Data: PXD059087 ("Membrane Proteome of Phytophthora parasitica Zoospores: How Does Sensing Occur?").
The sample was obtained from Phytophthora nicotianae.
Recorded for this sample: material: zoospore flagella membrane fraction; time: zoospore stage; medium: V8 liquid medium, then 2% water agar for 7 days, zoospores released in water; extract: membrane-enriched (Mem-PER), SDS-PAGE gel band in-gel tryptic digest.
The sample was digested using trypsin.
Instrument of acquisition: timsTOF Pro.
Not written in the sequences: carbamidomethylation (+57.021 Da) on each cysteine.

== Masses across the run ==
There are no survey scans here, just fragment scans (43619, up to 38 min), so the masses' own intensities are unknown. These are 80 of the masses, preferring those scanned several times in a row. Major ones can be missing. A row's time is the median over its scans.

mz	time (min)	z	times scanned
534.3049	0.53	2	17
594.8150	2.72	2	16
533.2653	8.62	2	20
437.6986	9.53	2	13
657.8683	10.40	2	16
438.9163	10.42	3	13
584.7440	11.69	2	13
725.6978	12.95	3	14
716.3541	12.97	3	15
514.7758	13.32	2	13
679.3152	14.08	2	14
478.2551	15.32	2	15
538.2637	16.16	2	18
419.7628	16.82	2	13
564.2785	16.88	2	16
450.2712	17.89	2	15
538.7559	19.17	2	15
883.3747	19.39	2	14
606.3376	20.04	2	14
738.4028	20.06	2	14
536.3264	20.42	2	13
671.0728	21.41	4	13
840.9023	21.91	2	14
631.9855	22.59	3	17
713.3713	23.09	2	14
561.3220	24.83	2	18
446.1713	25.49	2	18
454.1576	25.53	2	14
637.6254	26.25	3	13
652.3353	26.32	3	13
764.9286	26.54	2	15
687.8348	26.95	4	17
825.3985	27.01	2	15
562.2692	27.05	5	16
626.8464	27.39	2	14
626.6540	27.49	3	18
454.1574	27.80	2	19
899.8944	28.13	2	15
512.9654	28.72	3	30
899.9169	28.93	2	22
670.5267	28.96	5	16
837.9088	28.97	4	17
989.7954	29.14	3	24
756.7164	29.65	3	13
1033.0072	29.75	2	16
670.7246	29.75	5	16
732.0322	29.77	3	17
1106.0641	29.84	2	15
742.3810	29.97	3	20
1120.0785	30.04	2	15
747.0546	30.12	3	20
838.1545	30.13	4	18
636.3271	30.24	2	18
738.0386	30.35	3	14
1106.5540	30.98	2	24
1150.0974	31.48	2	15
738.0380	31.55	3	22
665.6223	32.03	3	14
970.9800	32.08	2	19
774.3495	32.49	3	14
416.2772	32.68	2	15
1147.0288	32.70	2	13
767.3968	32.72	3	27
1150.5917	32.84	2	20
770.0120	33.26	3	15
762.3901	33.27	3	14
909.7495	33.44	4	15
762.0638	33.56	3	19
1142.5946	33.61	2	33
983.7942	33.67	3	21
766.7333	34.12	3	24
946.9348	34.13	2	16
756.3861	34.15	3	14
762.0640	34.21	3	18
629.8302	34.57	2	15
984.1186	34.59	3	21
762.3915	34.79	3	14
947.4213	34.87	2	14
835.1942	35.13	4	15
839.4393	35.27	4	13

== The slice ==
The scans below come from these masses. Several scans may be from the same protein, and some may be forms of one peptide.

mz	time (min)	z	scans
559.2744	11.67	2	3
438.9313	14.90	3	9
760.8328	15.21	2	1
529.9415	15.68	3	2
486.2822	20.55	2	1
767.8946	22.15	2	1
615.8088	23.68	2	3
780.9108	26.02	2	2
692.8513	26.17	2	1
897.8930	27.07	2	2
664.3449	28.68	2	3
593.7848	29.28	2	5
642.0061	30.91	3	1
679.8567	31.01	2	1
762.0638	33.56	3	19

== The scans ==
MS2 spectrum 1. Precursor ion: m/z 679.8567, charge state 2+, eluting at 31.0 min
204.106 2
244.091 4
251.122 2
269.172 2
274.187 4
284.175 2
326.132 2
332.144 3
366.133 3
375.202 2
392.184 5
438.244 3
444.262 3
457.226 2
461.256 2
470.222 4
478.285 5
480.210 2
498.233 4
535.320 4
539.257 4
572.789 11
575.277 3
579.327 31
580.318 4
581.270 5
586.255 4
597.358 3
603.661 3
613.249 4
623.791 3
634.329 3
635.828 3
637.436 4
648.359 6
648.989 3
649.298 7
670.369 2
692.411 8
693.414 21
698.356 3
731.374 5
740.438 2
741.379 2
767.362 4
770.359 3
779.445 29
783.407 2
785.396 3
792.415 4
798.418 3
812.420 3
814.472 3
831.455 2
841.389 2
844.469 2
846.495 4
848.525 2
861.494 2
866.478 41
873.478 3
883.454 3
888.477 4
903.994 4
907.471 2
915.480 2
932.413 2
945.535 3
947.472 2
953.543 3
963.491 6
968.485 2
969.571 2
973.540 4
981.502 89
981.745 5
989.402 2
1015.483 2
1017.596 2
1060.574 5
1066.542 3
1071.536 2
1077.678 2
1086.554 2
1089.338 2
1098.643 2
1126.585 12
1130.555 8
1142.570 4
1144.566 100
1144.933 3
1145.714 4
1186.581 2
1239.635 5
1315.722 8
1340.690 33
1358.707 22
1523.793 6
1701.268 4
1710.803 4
Annotated peaks: 274.187 = y2, 579.327 = y5, 692.411 = y6, 779.445 = y7, 866.478 = y8, 981.502 = y9, 1144.566 = y10, 572.789 = y10++, 461.256 = y4-NH3, 963.491 = y9-H2O, 1239.635 = y11-H2O, 1358.707 = p, 366.133 = internal-YDS, 392.184 = internal-LYD
Possible sequences:
  TLYDSSLTFGVR (0.99)

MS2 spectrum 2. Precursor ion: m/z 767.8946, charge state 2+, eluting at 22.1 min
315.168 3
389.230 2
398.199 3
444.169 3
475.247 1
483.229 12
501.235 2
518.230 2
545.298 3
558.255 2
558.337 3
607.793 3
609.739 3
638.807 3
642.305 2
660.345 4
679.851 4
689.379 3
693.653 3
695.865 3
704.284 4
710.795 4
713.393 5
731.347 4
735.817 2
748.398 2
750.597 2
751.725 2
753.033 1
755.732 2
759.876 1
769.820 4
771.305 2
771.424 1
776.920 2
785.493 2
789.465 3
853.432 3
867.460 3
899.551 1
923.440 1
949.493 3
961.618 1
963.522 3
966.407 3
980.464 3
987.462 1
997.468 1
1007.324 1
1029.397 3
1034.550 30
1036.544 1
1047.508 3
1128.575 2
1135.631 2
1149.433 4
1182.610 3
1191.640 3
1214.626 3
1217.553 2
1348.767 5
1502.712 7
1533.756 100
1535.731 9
Annotated peaks: none
Possible sequences: not identified

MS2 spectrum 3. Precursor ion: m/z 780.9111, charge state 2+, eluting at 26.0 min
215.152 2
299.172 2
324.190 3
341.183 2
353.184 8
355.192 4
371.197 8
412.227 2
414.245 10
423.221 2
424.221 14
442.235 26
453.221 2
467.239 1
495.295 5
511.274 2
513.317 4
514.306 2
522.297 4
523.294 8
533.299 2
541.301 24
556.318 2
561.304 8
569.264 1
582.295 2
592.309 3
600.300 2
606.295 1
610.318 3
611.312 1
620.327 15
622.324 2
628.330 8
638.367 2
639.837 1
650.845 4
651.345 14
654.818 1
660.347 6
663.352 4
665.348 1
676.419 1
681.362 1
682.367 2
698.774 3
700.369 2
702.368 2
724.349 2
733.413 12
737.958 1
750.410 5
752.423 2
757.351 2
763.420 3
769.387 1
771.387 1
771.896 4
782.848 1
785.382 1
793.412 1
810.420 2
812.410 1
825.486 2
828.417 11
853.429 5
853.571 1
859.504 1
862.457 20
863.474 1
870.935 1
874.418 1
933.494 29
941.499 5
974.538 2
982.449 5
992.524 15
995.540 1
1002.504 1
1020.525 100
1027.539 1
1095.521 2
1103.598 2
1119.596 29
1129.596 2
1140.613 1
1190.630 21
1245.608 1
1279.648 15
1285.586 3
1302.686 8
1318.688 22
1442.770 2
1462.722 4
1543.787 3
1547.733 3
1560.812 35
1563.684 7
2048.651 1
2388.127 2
Annotated peaks: 533.299 = y5, 620.327 = y6, 733.413 = y7, 862.457 = y8, 933.494 = y9, 1020.525 = y10, 1119.596 = y11, 1190.630 = y12, 1318.688 = y13, 371.197 = b3, 442.235 = b4, 541.301 = b5, 628.330 = b6, 828.417 = b8, 941.499 = b9, 1129.596 = b11, 423.221 = y8-NH3++, 1002.504 = y10-H2O, 650.845 = y13-H2O++, 651.345 = y13-NH3++, 353.184 = b3-H2O, 424.221 = b4-H2O, 523.294 = b5-H2O, 610.318 = b6-H2O, 611.312 = b6-NH3, 681.362 = b7-H2O, 771.896 = p-H2O++, 1560.812 = p, 299.172 = internal-QAV
Possible sequences:
  ELQAVSAEISTDAVK (0.99)

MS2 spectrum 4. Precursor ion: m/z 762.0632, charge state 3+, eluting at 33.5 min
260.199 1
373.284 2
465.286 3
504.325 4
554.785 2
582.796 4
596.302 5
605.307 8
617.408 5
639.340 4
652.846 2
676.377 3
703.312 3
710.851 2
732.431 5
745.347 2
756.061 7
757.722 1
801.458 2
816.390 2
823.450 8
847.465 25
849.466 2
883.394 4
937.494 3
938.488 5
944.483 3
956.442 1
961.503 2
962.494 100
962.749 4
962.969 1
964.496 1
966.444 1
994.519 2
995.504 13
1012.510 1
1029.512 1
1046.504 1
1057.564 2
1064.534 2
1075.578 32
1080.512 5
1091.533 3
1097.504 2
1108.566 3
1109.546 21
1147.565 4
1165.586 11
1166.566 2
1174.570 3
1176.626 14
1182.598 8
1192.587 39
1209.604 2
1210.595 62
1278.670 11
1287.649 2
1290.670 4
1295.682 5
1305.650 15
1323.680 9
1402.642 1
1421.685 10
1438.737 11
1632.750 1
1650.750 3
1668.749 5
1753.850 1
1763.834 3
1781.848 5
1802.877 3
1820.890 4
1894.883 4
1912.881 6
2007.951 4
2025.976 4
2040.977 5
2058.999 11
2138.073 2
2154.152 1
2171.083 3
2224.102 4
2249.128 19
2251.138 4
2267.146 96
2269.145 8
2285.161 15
Annotated peaks: none
Possible sequences: unknown
A peptide near this m/z would explain some peaks: IITHPNFNGNTLDNDIMLIK (3+, m/z 761.73): 260.199 = y2, 373.284 = y3, 504.325 = y4, 617.408 = y5, 676.377 = b6, 732.431 = y6, 823.450 = b7, 937.494 = b8, 961.503 = y8, 1209.604 = b11

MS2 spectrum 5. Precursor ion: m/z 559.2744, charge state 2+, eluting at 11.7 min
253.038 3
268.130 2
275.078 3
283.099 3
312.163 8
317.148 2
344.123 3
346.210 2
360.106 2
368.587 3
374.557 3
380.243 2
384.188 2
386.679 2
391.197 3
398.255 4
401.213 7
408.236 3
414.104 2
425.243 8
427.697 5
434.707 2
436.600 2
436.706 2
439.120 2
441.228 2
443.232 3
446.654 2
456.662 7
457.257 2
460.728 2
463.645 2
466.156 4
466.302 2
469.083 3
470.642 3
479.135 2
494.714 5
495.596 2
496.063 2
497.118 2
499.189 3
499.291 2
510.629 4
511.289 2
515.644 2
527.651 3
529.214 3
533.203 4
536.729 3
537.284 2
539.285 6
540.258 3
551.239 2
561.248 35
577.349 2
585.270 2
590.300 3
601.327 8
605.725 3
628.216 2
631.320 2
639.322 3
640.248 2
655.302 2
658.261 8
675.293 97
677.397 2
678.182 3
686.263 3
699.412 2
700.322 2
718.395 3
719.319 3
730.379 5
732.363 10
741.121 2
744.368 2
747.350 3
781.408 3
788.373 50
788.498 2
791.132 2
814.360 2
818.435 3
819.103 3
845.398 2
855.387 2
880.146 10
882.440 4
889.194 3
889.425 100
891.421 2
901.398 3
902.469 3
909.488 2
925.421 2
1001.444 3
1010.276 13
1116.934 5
Annotated peaks: 401.213 = y3, 561.248 = y4, 675.293 = y5, 788.373 = y6, 889.425 = y7, 384.188 = y3-NH3, 658.261 = y5-NH3, 436.706 = y7-NH3++, 425.243 = b4-H2O, 539.285 = b5-H2O, 925.421 = b8-H2O
Possible sequences:
  EVTLNCPER (0.99)

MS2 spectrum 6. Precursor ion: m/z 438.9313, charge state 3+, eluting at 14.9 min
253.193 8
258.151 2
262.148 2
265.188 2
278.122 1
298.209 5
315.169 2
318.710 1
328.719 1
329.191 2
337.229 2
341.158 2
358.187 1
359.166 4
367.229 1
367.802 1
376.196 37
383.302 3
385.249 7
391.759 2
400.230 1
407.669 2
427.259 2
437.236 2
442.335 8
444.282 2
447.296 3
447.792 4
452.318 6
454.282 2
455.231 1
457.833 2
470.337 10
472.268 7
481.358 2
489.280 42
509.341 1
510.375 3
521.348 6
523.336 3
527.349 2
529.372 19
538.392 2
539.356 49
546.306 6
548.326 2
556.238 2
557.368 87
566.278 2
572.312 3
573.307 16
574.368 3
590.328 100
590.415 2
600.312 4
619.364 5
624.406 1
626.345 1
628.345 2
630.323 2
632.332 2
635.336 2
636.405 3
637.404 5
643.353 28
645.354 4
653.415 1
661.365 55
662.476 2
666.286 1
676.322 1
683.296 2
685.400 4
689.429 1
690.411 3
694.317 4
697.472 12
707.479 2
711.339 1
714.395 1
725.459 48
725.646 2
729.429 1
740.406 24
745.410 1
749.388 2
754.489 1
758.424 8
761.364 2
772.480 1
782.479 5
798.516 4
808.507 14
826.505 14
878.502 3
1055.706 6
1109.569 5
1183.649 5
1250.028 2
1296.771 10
Annotated peaks: none
Possible sequences: no confident match

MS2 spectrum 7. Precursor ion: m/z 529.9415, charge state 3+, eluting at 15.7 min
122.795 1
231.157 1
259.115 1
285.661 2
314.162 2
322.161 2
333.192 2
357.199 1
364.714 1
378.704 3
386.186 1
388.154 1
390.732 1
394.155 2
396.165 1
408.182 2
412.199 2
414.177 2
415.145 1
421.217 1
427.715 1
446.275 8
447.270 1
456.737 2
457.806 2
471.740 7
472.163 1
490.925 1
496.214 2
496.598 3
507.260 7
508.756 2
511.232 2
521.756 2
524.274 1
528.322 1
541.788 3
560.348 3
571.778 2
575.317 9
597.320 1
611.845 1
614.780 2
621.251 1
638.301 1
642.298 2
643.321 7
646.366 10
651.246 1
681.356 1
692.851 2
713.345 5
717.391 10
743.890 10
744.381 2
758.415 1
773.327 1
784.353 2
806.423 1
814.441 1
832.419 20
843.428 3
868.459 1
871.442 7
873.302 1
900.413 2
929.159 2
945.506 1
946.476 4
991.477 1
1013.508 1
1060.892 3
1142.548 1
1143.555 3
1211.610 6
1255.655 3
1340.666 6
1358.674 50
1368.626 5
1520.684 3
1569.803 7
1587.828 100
Annotated peaks: 333.192 = y3, 446.275 = y4, 575.317 = y5, 717.391 = y7, 832.419 = y8, 945.506 = y9, 541.788 = y10++, 1211.610 = y11, 1358.674 = y12, 743.890 = y13++, 643.321 = b5, 322.161 = b5++, 378.704 = b6++, 871.442 = b7, 471.740 = b8++, 1013.508 = b9, 507.260 = b9++, 1142.548 = b10, 571.778 = b10++, 1255.655 = b11, 1340.666 = y12-H2O, 524.274 = p-NH3+++, 1587.828 = p, 414.177 = internal-FEH
Possible sequences:
  TKFEHIDAAEIASR (0.99)

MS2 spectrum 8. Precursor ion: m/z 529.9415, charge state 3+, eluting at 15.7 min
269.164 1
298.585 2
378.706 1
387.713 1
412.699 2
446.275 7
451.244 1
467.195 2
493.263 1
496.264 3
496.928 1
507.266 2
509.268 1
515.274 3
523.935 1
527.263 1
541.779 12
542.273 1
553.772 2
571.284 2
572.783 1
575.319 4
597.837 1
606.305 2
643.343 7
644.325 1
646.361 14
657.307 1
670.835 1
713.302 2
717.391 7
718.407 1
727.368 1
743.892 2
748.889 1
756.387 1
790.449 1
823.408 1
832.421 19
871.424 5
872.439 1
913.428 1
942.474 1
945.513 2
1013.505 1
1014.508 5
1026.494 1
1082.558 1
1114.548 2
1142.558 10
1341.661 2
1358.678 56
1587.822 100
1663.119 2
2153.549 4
The same precursor as scan 7 and at about the same time. Shared peaks include that scan's y4, y5, y7, y8, y9, y10++, y12 and y13++.
Annotated peaks: 446.275 = y4, 575.319 = y5, 646.361 = y6, 717.391 = y7, 832.421 = y8, 945.513 = y9, 1082.558 = y10, 541.779 = y10++, 606.305 = y11++, 1358.678 = y12, 743.892 = y13++, 496.264 = y13+++, 378.706 = b6++, 871.424 = b7, 942.474 = b8, 1013.505 = b9, 507.266 = b9++, 1142.558 = b10, 1341.661 = y12-NH3, 670.835 = y12-H2O++, 523.935 = p-H2O+++, 1587.822 = p, 527.263 = internal-FEHI, 542.273 = internal-KFEH
Possible sequences:
  TKFEHIDAAEIASR (0.99)

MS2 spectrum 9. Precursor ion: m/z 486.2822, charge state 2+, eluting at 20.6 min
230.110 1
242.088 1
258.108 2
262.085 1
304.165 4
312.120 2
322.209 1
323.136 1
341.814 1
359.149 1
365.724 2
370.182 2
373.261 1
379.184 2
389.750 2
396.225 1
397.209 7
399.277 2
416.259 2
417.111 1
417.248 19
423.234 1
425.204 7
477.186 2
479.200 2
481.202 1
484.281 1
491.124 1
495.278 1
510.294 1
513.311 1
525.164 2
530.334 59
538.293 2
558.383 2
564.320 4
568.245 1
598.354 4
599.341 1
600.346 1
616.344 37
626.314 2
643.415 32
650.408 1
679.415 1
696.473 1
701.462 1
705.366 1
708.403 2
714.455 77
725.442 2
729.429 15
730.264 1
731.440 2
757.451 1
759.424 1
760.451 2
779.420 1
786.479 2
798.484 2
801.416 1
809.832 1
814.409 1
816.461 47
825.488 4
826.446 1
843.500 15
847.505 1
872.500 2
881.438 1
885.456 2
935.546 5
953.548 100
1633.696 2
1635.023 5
Annotated peaks: 304.165 = y2, 417.248 = y3, 530.334 = y4, 643.415 = y5, 322.209 = y5++, 714.455 = y6, 843.500 = y7, 258.108 = b2, 513.311 = y4-NH3, 825.488 = y7-H2O, 312.120 = b3-NH3, 425.204 = b4-NH3, 538.293 = b5-NH3, 779.420 = b7-H2O, 230.110 = a2
Possible sequences:
  QEALLLER (0.99)

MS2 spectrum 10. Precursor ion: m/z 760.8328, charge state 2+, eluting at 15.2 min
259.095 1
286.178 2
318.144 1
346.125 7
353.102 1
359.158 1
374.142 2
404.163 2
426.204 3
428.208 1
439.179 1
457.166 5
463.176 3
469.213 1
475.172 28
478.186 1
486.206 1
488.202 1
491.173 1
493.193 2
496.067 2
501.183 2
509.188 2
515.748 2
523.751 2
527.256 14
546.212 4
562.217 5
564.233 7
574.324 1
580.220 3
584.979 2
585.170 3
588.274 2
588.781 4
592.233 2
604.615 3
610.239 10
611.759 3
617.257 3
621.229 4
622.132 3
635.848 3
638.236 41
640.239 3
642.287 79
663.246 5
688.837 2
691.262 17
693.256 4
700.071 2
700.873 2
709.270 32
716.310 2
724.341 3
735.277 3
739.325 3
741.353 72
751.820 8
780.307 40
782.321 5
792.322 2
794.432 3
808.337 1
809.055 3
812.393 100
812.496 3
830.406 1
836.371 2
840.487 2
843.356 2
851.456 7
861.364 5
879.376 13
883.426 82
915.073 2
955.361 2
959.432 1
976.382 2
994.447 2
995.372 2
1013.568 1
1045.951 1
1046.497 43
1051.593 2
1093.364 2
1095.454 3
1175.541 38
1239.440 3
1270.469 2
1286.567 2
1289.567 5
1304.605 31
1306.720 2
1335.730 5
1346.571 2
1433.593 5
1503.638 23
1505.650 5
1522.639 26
Annotated peaks: none
Possible sequences: none found

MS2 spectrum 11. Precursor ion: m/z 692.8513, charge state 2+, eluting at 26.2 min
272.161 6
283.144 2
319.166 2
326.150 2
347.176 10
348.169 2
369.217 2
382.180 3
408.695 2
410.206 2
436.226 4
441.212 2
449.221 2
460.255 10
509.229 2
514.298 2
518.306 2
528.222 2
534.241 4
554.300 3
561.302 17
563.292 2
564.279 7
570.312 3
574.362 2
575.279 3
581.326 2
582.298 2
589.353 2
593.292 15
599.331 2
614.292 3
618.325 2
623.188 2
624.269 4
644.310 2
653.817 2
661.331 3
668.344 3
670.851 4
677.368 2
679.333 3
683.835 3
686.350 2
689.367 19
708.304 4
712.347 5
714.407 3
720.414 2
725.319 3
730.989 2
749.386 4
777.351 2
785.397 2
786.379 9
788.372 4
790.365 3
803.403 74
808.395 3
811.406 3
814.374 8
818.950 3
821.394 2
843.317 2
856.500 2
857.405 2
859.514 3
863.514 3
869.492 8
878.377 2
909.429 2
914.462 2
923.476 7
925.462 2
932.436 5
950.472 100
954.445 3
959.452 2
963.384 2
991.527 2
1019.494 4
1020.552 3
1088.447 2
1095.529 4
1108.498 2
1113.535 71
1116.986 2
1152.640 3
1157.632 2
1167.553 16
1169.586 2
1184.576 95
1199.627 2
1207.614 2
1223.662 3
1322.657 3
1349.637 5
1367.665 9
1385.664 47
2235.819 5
Annotated peaks: none
Possible sequences: unassigned

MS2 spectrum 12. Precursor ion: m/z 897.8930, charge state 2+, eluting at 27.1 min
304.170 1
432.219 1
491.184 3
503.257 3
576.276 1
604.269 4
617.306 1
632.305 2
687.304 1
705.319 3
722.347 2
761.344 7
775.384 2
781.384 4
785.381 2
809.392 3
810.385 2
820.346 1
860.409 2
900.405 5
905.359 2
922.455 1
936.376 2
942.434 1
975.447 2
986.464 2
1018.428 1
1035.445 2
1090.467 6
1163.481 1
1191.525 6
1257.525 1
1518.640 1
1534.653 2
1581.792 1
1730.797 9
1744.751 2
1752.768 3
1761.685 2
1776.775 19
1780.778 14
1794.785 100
Annotated peaks: 432.219 = y3, 503.257 = y4, 632.305 = y5, 761.344 = y6, 860.409 = y7, 975.447 = y8, 1090.467 = y9, 1191.525 = y10, 1534.653 = y13, 491.184 = b4, 604.269 = b5, 705.319 = b6, 820.346 = b7, 1163.481 = b10, 687.304 = b6-H2O, 576.276 = a5, 1794.785 = p
Possible sequences:
  M[Oxidation]LDDLTDDVEEAQER (0.99)

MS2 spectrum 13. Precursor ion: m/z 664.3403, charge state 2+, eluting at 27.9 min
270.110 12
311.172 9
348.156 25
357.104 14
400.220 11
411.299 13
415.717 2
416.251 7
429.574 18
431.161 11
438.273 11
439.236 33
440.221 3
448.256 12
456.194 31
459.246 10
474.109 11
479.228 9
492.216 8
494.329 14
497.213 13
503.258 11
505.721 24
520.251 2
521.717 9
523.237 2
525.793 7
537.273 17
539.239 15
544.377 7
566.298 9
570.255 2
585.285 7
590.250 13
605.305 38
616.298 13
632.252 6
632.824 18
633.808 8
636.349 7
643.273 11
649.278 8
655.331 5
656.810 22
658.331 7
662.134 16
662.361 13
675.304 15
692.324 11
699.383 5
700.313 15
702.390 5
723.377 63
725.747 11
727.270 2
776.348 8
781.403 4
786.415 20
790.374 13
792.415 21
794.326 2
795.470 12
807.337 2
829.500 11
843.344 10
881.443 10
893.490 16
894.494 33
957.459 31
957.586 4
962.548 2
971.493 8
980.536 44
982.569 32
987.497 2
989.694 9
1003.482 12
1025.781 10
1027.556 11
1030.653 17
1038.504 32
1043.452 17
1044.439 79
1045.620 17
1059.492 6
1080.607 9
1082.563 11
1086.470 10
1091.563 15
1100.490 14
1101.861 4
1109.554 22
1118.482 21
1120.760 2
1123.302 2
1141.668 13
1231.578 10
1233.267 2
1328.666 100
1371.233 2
Annotated peaks: 537.273 = y4, 636.349 = y5, 723.377 = y6, 893.490 = y8, 1109.554 = y10, 348.156 = b3, 492.216 = b5, 605.305 = b6, 692.324 = b7, 520.251 = y4-NH3, 1091.563 = y10-H2O, 655.331 = p-H2O++
Possible sequences:
  AFESGLSVQSFR (0.99)

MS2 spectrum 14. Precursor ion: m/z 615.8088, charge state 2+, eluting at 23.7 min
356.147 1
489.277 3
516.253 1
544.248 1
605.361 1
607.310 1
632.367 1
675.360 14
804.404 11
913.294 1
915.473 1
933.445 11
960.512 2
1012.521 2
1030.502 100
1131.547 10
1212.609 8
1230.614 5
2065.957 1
Annotated peaks: 489.277 = y5, 675.360 = y6, 804.404 = y7, 933.445 = y8, 1030.502 = y9, 1131.547 = y10, 1230.614 = p, 356.147 = internal-PEE
Possible sequences:
  VTPEEWGLGSR (0.99)

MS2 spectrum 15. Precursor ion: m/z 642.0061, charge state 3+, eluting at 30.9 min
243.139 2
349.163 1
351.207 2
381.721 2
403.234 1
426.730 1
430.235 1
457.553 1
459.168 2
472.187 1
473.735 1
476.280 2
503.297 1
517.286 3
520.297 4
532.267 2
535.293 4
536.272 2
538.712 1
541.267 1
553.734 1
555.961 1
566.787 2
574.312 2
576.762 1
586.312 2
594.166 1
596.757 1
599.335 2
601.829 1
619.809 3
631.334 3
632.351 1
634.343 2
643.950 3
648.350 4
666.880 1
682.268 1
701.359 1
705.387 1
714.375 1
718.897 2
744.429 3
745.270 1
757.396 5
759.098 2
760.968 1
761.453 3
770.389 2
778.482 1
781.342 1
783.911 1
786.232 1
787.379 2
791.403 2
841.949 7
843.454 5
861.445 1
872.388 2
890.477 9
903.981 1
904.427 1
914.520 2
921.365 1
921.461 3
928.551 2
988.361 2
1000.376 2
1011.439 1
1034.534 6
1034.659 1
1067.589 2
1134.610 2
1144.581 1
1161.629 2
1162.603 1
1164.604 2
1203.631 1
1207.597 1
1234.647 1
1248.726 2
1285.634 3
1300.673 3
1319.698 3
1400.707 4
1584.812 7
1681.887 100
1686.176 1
Annotated peaks: 634.343 = y6, 705.387 = y7, 921.461 = y9, 1034.534 = y10, 1162.603 = y11, 1400.707 = y13, 757.396 = y14++, 1584.812 = y15, 1681.887 = y16, 890.477 = b8, 430.235 = y4-H2O, 904.427 = y9-NH3, 1144.581 = y11-H2O, 783.911 = y15-H2O++, 648.350 = internal-PALTHQ
Possible sequences:
  ELPALTHQIESAVSTAEK (0.99)

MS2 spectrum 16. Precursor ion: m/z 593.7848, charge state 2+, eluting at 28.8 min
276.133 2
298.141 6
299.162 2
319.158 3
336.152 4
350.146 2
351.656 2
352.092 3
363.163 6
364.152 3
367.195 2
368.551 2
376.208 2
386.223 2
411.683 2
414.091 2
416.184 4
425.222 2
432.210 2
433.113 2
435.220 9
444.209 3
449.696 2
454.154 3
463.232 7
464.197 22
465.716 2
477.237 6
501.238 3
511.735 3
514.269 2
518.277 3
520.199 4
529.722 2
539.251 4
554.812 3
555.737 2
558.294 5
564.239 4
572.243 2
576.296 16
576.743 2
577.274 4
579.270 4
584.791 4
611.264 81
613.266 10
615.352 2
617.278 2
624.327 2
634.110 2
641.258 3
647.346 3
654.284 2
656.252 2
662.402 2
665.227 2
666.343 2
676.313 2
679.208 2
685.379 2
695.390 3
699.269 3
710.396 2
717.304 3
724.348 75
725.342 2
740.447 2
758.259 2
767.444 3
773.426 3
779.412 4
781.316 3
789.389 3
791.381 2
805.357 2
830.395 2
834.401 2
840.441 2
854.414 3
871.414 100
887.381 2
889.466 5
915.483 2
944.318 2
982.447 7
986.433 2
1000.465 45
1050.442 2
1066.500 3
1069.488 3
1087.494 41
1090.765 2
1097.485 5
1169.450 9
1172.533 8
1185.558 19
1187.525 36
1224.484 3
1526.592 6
Annotated peaks: 464.197 = y3, 611.264 = y4, 724.348 = y5, 871.414 = y6, 1000.465 = y7, 1087.494 = y8, 576.296 = b5, 982.447 = y7-H2O, 1069.488 = y8-H2O, 298.141 = b3-H2O, 558.294 = b5-H2O, 834.401 = b7-H2O, 584.791 = p-H2O++, 364.152 = internal-SEF, 477.237 = internal-SEFL
Possible sequences:
  VSEFLFECR (0.99)

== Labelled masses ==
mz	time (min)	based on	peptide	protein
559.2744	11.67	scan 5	EVTLNCPER	Axonemal dynein light intermediate polypeptide 1 (A0A0W8BZB8)
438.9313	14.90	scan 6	unknown	-
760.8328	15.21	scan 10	unknown	-
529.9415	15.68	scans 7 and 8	TKFEHIDAAEIASR	t-SNARE coiled-coil homology domain-containing protein (W2I4Z6)
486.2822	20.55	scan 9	QEALLLER	EML-like first beta-propeller domain-containing protein (W2K238)
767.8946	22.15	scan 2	unknown	-
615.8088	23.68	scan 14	VTPEEWGLGSR	VTT domain-containing protein (W2KBG7)
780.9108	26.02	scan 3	ELQAVSAEISTDAVK	t-SNARE coiled-coil homology domain-containing protein (W2I4Z6)
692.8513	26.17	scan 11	unknown	-
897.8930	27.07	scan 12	M[Oxidation]LDDLTDDVEEAQER	t-SNARE coiled-coil homology domain-containing protein (W2I4Z6)
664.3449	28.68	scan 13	AFESGLSVQSFR	EML-like first beta-propeller domain-containing protein (W2K238)
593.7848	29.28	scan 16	VSEFLFECR	VTT domain-containing protein (W2KBG7)
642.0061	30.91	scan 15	ELPALTHQIESAVSTAEK	t-SNARE coiled-coil homology domain-containing protein (W2I4Z6)
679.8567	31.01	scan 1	TLYDSSLTFGVR	Axonemal dynein light intermediate polypeptide 1 (A0A0W8BZB8)
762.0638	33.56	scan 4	unknown	-

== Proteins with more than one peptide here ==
- Scans 1 and 5: 2 peptides of Axonemal dynein light intermediate polypeptide 1 (AM587_10013630, A0A0W8BZB8). These scans cover residues 376-384 and 404-415 of its 502 residues.
- Scans 3, 7, 8, 12 and 15: 4 peptides of t-SNARE coiled-coil homology domain-containing protein (L916_17532, W2I4Z6). These scans cover residues 51-68, 85-98, 127-141 and 220-234 of its 274 residues.
- Scans 9 and 13: 2 peptides of EML-like first beta-propeller domain-containing protein (L917_20118, W2K238). These scans cover residues 1080-1091 and 1448-1455 of its 1961 residues.
- Scans 14 and 16: 2 peptides of VTT domain-containing protein (L917_18004, W2KBG7). These scans cover residues 302-321 of its 387 residues.